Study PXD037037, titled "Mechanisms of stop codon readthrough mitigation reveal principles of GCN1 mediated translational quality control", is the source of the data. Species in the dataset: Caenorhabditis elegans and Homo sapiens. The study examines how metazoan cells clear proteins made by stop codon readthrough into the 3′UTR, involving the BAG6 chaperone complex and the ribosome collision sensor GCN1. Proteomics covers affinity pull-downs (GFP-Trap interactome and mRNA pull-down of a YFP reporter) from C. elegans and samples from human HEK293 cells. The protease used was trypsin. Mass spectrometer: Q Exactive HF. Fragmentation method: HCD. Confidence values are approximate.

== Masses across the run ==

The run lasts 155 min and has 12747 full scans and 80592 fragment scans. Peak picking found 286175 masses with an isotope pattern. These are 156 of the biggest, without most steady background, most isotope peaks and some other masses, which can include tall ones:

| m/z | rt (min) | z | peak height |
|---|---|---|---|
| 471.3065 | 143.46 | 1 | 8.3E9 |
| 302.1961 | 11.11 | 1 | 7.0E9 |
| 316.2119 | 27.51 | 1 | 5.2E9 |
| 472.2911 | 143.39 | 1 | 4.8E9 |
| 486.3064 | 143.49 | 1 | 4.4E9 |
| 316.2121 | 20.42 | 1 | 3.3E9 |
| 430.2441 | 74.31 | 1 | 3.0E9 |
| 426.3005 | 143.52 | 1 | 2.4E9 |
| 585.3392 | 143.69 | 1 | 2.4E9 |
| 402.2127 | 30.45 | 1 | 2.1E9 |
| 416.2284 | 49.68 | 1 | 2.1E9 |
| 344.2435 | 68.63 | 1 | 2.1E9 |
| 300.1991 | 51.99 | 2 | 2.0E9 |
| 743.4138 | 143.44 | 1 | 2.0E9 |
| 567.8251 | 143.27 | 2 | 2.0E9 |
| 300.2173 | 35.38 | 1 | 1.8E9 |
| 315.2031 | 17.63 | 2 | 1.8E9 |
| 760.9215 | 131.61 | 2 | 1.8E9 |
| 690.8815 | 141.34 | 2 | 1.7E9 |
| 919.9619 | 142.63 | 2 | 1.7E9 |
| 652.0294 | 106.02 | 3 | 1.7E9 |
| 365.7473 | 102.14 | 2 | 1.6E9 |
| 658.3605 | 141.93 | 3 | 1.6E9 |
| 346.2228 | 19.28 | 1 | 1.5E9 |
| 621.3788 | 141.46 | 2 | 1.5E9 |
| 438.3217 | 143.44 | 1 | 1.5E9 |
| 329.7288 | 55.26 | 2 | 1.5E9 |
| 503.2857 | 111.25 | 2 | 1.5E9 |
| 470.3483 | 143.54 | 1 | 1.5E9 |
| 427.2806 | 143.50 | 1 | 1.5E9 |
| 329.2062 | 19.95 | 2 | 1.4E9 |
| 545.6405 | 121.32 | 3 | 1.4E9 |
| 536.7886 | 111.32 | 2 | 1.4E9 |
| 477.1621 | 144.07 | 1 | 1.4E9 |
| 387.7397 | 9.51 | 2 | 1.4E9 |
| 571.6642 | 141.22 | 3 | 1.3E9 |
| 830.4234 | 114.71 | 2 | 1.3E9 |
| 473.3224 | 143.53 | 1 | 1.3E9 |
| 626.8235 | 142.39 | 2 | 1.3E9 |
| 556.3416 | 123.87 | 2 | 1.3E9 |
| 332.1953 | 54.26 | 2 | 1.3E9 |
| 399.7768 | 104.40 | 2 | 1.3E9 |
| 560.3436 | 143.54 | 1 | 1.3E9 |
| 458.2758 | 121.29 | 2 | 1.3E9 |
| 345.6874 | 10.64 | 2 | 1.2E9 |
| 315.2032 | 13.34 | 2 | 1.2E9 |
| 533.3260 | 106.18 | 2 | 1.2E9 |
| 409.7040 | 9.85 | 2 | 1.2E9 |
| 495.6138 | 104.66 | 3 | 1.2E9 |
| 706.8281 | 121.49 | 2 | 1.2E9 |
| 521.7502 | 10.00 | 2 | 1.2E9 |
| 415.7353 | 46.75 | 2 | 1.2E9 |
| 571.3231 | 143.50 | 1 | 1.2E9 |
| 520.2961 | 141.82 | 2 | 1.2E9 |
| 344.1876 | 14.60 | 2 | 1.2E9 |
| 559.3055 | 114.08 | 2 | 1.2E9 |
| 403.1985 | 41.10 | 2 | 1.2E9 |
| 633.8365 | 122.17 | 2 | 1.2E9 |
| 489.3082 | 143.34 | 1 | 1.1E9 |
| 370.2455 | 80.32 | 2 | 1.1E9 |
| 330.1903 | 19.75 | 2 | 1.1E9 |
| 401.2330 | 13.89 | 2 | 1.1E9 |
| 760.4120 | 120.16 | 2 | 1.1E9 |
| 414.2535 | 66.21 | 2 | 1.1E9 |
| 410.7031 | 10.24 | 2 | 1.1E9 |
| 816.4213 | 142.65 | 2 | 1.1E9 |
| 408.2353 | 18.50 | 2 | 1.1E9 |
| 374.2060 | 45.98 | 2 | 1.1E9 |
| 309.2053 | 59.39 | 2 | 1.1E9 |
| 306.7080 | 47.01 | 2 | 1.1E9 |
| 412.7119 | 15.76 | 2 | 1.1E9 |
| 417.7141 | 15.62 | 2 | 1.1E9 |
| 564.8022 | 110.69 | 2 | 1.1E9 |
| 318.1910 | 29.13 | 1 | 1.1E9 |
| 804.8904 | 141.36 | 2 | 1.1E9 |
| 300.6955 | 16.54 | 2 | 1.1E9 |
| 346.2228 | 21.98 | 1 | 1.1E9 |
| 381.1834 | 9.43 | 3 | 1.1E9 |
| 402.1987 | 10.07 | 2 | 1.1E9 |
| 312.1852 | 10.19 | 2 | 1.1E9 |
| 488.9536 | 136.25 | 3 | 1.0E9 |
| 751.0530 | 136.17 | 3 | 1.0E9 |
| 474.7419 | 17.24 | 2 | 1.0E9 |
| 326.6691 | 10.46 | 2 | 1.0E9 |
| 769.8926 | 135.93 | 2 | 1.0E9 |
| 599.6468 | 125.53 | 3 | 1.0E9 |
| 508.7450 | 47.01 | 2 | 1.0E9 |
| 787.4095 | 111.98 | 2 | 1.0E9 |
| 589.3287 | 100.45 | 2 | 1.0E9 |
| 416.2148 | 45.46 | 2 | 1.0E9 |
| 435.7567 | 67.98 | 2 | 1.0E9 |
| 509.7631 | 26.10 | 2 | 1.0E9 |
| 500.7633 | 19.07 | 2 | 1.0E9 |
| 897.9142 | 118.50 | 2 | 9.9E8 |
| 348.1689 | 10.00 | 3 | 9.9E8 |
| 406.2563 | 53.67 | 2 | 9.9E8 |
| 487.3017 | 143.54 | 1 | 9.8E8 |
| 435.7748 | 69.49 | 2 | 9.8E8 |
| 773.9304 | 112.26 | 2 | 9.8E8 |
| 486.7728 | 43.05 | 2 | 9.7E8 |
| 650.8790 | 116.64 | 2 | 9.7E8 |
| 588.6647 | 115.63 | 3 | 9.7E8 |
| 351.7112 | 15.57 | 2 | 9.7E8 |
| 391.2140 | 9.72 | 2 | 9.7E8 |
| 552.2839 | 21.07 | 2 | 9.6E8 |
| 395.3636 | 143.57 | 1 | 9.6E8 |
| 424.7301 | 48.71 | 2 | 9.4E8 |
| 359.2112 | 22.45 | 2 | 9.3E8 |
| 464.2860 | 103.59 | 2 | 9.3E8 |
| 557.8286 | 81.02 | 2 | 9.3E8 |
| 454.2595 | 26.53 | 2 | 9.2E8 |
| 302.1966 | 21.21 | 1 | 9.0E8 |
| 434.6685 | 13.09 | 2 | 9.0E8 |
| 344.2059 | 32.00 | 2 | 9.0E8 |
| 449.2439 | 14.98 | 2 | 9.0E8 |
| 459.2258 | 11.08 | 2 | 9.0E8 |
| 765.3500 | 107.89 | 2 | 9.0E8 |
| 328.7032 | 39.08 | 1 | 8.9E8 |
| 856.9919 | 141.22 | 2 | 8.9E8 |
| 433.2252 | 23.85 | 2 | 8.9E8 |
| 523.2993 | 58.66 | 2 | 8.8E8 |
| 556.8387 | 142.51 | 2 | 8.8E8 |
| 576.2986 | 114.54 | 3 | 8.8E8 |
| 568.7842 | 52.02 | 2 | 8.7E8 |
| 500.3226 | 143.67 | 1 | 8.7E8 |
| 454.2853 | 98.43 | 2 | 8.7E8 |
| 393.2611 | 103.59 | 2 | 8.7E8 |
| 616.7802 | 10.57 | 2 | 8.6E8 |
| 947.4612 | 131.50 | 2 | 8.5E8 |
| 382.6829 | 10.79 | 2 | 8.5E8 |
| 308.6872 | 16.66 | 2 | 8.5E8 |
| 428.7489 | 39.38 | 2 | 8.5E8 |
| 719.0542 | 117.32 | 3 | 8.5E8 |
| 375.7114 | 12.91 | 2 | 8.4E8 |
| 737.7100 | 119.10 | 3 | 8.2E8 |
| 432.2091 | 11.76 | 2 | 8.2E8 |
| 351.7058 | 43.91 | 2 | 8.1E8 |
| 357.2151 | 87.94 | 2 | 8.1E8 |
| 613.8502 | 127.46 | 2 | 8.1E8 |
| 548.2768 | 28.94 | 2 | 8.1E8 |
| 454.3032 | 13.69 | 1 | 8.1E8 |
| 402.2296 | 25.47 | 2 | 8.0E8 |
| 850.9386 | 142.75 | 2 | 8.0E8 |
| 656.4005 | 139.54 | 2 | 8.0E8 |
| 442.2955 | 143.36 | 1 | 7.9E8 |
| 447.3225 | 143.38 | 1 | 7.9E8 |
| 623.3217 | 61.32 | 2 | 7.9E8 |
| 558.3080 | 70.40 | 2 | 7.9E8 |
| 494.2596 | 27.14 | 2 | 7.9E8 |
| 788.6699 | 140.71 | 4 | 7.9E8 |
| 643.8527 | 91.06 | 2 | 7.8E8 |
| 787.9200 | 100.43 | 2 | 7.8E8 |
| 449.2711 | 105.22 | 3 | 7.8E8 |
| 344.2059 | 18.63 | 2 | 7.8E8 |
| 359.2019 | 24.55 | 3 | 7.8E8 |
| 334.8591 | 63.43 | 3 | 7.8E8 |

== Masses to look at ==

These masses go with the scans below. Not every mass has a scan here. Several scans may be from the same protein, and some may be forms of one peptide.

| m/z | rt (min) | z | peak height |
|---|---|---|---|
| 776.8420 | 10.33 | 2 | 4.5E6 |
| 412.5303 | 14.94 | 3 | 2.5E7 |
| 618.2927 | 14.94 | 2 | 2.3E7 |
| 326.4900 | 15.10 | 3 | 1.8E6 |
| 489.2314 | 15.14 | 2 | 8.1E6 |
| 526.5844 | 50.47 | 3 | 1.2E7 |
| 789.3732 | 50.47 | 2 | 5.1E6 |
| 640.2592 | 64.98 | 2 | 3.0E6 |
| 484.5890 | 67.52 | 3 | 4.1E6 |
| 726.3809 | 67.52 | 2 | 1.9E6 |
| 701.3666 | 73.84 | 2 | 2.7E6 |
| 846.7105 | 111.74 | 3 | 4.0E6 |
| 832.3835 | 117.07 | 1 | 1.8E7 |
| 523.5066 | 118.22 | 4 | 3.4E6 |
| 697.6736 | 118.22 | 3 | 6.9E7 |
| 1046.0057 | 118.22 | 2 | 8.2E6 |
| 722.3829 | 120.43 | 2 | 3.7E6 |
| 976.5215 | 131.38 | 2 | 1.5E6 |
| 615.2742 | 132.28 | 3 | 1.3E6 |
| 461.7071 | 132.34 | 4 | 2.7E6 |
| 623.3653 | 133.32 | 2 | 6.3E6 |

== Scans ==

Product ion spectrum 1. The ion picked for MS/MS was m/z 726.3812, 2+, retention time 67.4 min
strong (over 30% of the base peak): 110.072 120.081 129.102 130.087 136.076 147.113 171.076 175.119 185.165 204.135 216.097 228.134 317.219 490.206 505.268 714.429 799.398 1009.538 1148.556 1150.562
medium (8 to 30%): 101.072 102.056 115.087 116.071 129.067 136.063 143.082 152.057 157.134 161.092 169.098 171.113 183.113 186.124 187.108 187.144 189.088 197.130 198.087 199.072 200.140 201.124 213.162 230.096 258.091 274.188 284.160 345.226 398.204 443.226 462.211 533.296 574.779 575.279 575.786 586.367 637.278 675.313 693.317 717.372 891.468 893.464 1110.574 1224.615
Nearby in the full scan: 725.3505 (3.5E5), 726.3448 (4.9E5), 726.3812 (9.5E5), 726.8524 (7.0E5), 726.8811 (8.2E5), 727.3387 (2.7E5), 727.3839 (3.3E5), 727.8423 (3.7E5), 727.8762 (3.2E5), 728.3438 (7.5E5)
Peak labels: y1 +K = 147.113 | y2 +G = 204.135 | y3 +L = 317.219 | y5 +SE = 533.296 | y7 +HE = 799.398 | y9 +PL = 1009.538 | y9^2+ = 505.268 | y10 +T = 1110.574 | y11 +N = 1224.615 | b3 +GGL = 228.134 | b5 +NT = 443.226 | y1-H2O = 129.102 | y1-NH3 = 130.087 | y2-H2O = 186.124 | y2-NH3 = 187.108 | a3 = 200.140 | precursor-H2O^2+ = 717.372 | internal PLHESE = 693.317 | immonium E = 102.056 | immonium H = 110.072
Assignment: GGLNTPLHESELGK (99%)

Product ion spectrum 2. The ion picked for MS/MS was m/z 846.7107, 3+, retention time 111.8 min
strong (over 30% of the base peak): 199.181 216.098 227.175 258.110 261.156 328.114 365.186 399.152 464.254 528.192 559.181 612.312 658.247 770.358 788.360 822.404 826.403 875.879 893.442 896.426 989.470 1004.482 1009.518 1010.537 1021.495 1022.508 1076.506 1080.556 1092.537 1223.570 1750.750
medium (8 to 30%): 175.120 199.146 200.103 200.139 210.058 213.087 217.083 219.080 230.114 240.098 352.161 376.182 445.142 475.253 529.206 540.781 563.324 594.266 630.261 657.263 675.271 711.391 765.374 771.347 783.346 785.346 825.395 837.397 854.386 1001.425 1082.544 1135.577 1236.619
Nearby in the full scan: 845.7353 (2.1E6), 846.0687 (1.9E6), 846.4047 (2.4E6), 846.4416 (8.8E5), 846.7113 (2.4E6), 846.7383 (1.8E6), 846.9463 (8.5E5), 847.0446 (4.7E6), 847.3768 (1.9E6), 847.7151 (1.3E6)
Peak labels: y2 +NK = 261.156 | y3 +D = 376.182 | y4 +V = 475.253 | y5 +H = 612.312 | y6 +V = 711.391 | y7 +D = 826.403 | y8 +Y = 989.470 | y9 +S = 1076.506 | y10 +F = 1223.570 | y15 = 1750.750 | y15^2+ = 875.879 | b2 +QE = 258.110 | b6 = 675.271 | b7 +I = 788.360 | b2-H2O = 240.098 | b4-NH3 = 445.142 | b5-NH3 = 559.181 | b6-H2O = 657.263 | b6-NH3 = 658.247 | b7-H2O = 770.358 | b7-NH3 = 771.347 | a2 = 230.114 | internal PDD = 328.114 | internal DVH = 352.161 | internal PDDA = 399.152 | internal PDDAE = 528.192
Assignment: QEGM[Oxidation]NVIPDDAEFSYDVHVDNK (99%)
Probable co-eluting peptide: LISGEHMGALAM[Oxidation]SEAQAGSDVVSMK, 3+, precursor 845.74. Ions: b2 = 227.175 | y3 = 365.186 | y4 = 464.254 | y5 = 563.324 | y8 = 822.404 | b8 = 825.395 | y9 = 893.442 | b9 = 896.426 | b10 = 1009.518 | y10 = 1021.495 | b11 = 1080.556 | y11 = 1092.537

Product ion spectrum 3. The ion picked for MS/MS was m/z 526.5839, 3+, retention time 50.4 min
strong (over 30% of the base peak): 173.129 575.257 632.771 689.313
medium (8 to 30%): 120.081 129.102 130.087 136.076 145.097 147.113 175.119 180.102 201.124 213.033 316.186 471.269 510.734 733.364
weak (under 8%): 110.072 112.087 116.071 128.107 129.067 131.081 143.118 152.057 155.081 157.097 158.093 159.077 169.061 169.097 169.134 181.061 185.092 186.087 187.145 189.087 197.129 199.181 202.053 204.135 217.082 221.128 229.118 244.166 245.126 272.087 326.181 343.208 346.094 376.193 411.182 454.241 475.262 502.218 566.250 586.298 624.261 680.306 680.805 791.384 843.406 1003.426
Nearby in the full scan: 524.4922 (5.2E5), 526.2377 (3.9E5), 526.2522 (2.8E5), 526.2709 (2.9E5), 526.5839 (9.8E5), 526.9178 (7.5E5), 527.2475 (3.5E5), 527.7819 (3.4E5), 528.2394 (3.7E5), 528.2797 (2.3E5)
Peak labels: y1 +R = 175.119 | y3 +NS = 376.193 | y4 +V = 475.262 | y5^2+ +R = 316.186 | y8^2+ +C[Carbamidomethyl]ND = 510.734 | y9^2+ +E = 575.257 | y10^2+ +D = 632.771 | y11^2+ +L = 689.313 | b2 +SI = 201.124 | y1-NH3 = 158.093 | y2-NH3 = 245.126 | y7-NH3 = 843.406 | y8-NH3^2+ = 502.218 | y9-H2O^2+ = 566.250 | y10-NH3^2+ = 624.261 | y11-H2O^2+ = 680.306 | y11-NH3^2+ = 680.805 | a2 = 173.129 | internal LD = 229.118 | immonium R-NH3 = 112.087
Assignment: SILDEC[Carbamidomethyl]NDRVNSR (99%)

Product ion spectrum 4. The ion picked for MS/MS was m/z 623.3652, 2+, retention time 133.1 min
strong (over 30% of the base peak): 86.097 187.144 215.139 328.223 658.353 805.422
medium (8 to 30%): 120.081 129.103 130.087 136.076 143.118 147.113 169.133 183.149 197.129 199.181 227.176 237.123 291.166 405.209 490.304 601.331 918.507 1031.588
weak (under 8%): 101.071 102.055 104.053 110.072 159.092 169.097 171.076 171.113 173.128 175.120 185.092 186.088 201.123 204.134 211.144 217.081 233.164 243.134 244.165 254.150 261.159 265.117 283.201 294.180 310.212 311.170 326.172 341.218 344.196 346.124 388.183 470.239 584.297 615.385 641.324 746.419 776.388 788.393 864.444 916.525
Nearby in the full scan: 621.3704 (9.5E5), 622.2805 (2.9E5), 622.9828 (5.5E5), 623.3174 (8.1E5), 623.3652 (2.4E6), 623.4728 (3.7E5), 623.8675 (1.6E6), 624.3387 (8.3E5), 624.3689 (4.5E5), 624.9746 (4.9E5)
Peak labels: y1 +K = 147.113 | y2 +G = 204.134 | y3 +S = 291.166 | y4 +N = 405.209 | y6 +PV = 601.331 | y7 +G = 658.353 | y8 +F = 805.422 | y9 +L = 918.507 | y10 +L = 1031.588 | b2 +TL = 215.139 | b3 +L = 328.223 | y1-H2O = 129.103 | y1-NH3 = 130.087 | y4-NH3 = 388.183 | y7-NH3 = 641.324 | y8-NH3 = 788.393 | b2-H2O = 197.129 | b3-H2O = 310.212 | a2 = 187.144 | internal LL-CO = 199.181 | internal LL = 227.176 | internal LF-CO = 233.164 | internal GPV = 254.150 | internal LF = 261.159 | internal PVN = 311.170 | immonium L/I = 86.097 | immonium F = 120.081
Assignment: TLLLFGPVNSGK (99%)

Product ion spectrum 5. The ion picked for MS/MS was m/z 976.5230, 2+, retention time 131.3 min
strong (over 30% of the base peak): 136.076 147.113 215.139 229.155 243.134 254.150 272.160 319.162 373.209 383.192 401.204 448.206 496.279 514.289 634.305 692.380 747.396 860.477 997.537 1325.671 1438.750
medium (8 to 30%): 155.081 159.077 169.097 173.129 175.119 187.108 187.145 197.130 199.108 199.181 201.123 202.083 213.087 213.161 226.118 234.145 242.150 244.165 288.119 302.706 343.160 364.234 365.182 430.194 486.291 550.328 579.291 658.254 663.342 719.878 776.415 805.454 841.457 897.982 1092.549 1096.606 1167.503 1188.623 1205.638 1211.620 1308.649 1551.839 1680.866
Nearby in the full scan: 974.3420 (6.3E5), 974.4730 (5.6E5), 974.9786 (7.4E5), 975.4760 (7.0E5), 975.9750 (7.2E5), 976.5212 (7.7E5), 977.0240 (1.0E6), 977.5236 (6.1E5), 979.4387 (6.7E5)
Peak labels: no ion series assigned
Assignment: no reliable match

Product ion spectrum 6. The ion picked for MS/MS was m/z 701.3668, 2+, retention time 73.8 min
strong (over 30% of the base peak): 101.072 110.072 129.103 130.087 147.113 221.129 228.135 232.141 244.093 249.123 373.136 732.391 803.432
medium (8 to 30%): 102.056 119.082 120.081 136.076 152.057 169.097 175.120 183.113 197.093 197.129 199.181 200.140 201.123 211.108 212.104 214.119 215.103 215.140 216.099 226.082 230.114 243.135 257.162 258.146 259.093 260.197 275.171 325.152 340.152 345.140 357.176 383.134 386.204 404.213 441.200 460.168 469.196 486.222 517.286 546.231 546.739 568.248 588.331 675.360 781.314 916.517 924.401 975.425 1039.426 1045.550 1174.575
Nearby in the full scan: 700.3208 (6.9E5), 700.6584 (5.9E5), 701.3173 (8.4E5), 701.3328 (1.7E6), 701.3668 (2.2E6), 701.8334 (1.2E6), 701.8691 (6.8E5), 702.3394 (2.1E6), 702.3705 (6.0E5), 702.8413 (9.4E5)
Peak labels: y1 +K = 147.113 | y2 +Q = 275.171 | y3 +E = 404.213 | y5 +AL = 588.331 | y6 +S = 675.360 | y7 +G = 732.391 | y8 +A = 803.432 | y9 +I = 916.517 | y10 +E = 1045.550 | y11 +E = 1174.575 | b2 +IN = 228.135 | b3 +E = 357.176 | b4 +E = 486.222 | y1-H2O = 129.103 | y1-NH3 = 130.087 | y2-H2O = 257.162 | y2-NH3 = 258.146 | y3-H2O = 386.204 | b2-NH3 = 211.108 | b3-NH3 = 340.152 | b4-NH3 = 469.196 | a2 = 200.140 | internal AGS = 216.099 | internal NEE = 373.136 | immonium Q = 101.072 | immonium E = 102.056
Assignment: INEEIAGSALEQK (99%)

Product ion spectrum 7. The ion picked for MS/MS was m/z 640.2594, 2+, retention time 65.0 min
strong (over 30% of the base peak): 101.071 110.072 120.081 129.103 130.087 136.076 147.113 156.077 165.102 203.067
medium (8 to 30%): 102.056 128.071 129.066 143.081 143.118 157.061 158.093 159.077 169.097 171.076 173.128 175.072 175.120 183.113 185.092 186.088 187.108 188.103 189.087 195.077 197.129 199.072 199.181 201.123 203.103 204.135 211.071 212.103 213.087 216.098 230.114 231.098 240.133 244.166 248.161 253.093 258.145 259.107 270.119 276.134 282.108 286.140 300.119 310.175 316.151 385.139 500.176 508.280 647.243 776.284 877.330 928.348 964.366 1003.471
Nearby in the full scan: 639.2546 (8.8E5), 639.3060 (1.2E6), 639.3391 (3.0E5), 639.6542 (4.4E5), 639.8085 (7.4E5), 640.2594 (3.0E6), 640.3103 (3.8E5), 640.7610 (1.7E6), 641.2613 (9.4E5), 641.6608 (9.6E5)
Peak labels: y1 +H = 156.077 | y2 +N = 270.119 | y4 +DD = 500.176 | y5 +F = 647.243 | y6 +E = 776.284 | y7 +T = 877.330 | y8 +S = 964.366 | b2 +SD = 203.067 | b3 +L = 316.151 | y2-NH3 = 253.093 | a2 = 175.072 | immonium E = 102.056 | immonium H = 110.072 | immonium F = 120.081
Assignment: SDLSTEFDDNH (99%)

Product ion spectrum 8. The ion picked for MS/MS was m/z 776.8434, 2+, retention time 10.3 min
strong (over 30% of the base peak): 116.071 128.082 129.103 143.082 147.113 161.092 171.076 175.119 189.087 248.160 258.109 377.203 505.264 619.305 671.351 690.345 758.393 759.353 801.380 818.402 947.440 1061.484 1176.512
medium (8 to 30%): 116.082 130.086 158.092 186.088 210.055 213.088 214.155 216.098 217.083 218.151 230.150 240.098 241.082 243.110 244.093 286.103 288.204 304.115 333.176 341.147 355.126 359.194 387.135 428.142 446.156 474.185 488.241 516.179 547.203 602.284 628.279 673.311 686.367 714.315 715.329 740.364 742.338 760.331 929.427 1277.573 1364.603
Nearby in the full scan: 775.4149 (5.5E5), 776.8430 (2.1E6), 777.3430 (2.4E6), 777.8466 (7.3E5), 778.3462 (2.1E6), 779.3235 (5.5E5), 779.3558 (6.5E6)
Peak labels: y1 +K = 147.113 | y2 +T = 248.160 | y3 +E = 377.203 | y4 +Q = 505.264 | y5 +N = 619.305 | y6 +A = 690.345 | y7 +Q = 818.402 | y8 +E = 947.440 | y9 +N = 1061.484 | y10 +D = 1176.512 | y11 +T = 1277.573 | y12 +S = 1364.603 | b2 +ST = 189.087 | y1-H2O = 129.103 | y1-NH3 = 130.086 | y2-H2O = 230.150 | y3-H2O = 359.194 | y4-NH3 = 488.241 | y5-NH3 = 602.284 | y6-NH3 = 673.311 | y7-NH3 = 801.380 | y8-H2O = 929.427 | b2-H2O = 171.076 | b3-H2O = 258.109 | b5-H2O = 474.185 | a2 = 161.092 | internal AN-CO = 158.092 | internal AN = 186.088 | internal NE-CO = 216.098 | internal TD = 217.083 | internal NQ = 243.110 | internal NE = 244.093 | internal STD-H2O = 286.103 | internal STD = 304.115
Assignment: STSTDNEQANQETK (99%)

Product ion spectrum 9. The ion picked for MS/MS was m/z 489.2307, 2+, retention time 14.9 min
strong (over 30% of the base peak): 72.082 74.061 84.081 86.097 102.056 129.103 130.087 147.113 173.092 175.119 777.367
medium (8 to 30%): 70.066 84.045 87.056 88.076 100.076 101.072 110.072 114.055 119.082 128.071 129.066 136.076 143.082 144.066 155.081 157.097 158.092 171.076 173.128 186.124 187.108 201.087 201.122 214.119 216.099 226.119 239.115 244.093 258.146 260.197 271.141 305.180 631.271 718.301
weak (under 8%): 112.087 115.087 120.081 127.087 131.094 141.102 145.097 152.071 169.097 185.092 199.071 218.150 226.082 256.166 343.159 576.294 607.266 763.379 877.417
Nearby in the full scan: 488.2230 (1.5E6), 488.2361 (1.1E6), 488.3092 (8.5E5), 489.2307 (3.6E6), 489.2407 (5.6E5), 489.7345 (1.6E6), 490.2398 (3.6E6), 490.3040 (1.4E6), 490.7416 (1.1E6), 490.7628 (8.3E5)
Peak labels: y1 +R = 175.119 | y4 +C[Carbamidomethyl]QL = 576.294 | y7 +GGS = 777.367 | b2 +AE = 201.087 | y1-NH3 = 158.092 | a2 = 173.092 | internal EGG-H2O = 226.082 | internal EGG = 244.093 | immonium E-H2O = 84.045 | immonium L/I = 86.097 | immonium Q = 101.072 | immonium E = 102.056 | immonium R-NH3 = 112.087
Assignment: AEGGSC[Carbamidomethyl]QLR (85%)

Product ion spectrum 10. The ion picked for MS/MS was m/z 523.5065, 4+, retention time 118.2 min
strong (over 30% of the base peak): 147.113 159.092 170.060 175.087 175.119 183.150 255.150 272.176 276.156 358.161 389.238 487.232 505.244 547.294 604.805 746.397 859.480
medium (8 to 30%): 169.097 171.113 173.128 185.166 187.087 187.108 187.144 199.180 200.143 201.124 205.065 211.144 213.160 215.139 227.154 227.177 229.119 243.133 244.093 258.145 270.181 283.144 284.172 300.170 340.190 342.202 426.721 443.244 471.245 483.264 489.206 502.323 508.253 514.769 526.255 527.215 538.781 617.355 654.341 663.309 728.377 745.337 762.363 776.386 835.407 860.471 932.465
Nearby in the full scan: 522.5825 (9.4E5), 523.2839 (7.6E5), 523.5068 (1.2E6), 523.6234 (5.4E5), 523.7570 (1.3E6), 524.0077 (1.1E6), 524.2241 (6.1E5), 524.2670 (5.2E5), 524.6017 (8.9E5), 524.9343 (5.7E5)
Peak labels: y1 +R = 175.119 | y6^2+ = 426.721 | y7^2+ +L = 483.264 | y8^2+ +Q = 547.294 | y9^2+ +D = 604.805 | y10^2+ +V = 654.341 | y6-NH3 = 835.407 | y8-NH3^2+ = 538.781
Assignment: EEPLEADVDQLTQYRER (90%)

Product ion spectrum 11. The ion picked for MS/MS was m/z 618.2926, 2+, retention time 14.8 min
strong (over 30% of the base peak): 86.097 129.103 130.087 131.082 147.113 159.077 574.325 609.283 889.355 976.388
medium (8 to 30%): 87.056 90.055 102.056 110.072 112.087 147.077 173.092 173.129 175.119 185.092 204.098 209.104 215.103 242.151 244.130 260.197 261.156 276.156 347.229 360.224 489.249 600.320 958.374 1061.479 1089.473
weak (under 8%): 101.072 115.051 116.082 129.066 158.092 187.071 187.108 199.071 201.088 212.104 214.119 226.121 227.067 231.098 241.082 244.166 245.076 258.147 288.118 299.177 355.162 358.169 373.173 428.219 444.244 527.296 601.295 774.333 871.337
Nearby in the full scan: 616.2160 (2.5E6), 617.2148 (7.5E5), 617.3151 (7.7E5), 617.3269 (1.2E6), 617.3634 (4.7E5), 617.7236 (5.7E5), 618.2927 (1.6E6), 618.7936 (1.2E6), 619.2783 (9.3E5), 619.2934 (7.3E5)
Peak labels: y1 +K = 147.113 | y2 +I = 260.197 | y3 +S = 347.229 | y8^2+ = 489.249 | b6 = 774.333 | b7 +D = 889.355 | b8 +S = 976.388 | b9 +I = 1089.473 | y1-H2O = 129.103 | y1-NH3 = 130.087 | y4-H2O = 444.244 | b2-H2O = 241.082 | b7-H2O = 871.337 | b8-H2O = 958.374 | a1 = 102.056 | a2 = 231.098 | a9 = 1061.479 | precursor-H2O^2+ = 609.283 | immonium L/I = 86.097 | immonium R-NH3 = 112.087
Assignment: EETREEDSIK (99%)

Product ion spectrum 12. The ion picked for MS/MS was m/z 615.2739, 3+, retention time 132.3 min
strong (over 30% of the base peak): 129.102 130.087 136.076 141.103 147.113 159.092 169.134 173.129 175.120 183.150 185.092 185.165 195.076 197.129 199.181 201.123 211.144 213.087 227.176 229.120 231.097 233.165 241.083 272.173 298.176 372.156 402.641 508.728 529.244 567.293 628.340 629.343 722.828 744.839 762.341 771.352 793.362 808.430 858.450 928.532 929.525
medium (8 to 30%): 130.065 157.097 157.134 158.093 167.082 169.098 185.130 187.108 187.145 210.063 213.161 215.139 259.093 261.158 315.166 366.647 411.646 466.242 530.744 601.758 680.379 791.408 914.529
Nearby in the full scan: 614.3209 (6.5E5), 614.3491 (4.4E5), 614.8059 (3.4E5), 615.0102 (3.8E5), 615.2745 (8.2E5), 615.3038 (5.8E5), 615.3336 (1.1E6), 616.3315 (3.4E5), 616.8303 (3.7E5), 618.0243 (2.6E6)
Peak labels: y1 +R = 175.120 | y3 +QY = 466.242 | y4 +T = 567.293 | y5 +L = 680.379 | y6 +Q = 808.430 | y12^2+ = 744.839 | y13^2+ +P = 793.362 | y13^3+ = 529.244 | b2 +EE = 259.093 | y1-NH3 = 158.093 | y6-NH3 = 791.408 | b2-H2O = 241.083 | a2 = 231.097 | immonium Y = 136.076
Assignment: EEPLEADVDQLTQYR, carrying a calcium ion in place of two protons (+37.947 Da) at an undetermined site (90%)

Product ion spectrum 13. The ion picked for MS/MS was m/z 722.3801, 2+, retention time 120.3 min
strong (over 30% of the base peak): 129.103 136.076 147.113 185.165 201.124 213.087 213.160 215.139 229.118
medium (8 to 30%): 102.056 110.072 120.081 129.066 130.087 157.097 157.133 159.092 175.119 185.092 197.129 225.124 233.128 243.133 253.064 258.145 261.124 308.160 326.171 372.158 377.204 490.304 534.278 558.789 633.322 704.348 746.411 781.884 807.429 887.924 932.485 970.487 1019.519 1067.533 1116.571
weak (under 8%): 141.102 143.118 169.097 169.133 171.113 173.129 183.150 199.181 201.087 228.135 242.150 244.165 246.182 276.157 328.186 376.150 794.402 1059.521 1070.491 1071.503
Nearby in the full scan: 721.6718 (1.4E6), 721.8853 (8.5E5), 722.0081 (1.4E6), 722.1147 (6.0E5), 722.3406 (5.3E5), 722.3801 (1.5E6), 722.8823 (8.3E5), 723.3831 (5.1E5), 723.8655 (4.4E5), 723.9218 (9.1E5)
Peak labels: y1 +K = 147.113 | y2 +E = 276.157 | y6 = 633.322 | y7 +L = 746.411 | y8 +W = 932.485 | y9 +S = 1019.519 | y10 +P = 1116.571 | y10^2+ = 558.789 | b2 +VE = 229.118 | b3 +V = 328.186 | y1-H2O = 129.103 | y1-NH3 = 130.087 | y2-H2O = 258.145 | y6-H2O^2+ = 308.160 | a2 = 201.124 | internal EVP = 326.171 | immonium E = 102.056 | immonium W = 159.092
Assignment: VEVPSWLNTAAEK (99%)

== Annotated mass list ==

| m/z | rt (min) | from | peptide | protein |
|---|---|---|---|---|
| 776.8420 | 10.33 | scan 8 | STSTDNEQANQETK | kcc-1 |
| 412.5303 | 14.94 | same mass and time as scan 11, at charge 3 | EETREEDSIK | enpl-1 |
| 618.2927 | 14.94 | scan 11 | EETREEDSIK | enpl-1 |
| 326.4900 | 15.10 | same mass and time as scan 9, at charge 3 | AEGGSC[Carbamidomethyl]QLR | rpia-1 |
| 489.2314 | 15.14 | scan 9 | AEGGSC[Carbamidomethyl]QLR | rpia-1 |
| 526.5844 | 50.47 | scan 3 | SILDEC[Carbamidomethyl]NDRVNSR | Cytochrome b-c1 complex subunit 6 (O45864) |
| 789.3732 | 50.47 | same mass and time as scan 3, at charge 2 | SILDEC[Carbamidomethyl]NDRVNSR | Cytochrome b-c1 complex subunit 6 (O45864) |
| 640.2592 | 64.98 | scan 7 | SDLSTEFDDNH | C14B1.2 |
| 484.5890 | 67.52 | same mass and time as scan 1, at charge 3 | GGLNTPLHESELGK | cdc-5l |
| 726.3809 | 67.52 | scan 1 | GGLNTPLHESELGK | cdc-5l |
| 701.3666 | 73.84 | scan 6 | INEEIAGSALEQK | cdc-5l |
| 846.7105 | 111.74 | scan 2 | QEGM[Oxidation]NVIPDDAEFSYDVHVDNK | mrpl-20 |
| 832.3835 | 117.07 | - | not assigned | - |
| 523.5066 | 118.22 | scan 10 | EEPLEADVDQLTQYRER | Cytochrome b-c1 complex subunit 6 (O45864) |
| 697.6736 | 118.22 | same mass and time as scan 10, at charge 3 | EEPLEADVDQLTQYRER | Cytochrome b-c1 complex subunit 6 (O45864) |
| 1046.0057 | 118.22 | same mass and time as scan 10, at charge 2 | EEPLEADVDQLTQYRER | Cytochrome b-c1 complex subunit 6 (O45864) |
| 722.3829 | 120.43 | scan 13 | VEVPSWLNTAAEK | C14B1.2 |
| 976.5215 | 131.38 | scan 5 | not assigned | - |
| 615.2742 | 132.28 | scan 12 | EEPLEADVDQLTQYR, carrying a calcium ion in place of two protons (+37.947 Da) at an undetermined site | Cytochrome b-c1 complex subunit 6 (O45864) |
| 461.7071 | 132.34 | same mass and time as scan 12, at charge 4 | EEPLEADVDQLTQYR with a calcium ion in place of two protons (+37.947 Da); the site is not settled | Cytochrome b-c1 complex subunit 6 (O45864) |
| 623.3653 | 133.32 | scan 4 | TLLLFGPVNSGK | C18B2.5 |

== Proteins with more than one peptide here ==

- Scans 1 and 6: 2 peptides of Cell division cycle 5-like protein (cdc-5l, G5EFC4). These scans cover residues 373-386 and 441-453 of its 755 residues.
- Scans 3, 10 and 12: 3 peptides of Cytochrome b-c1 complex subunit 6 (CELE_T27E9.2, O45864). These scans cover residues 6-22 and 32-44 of its 75 residues.
- Scans 7 and 13: 2 peptides of Conserved plasma membrane protein (C14B1.2, Q17961). These scans cover residues 44-56 and 188-198 of its 198 residues.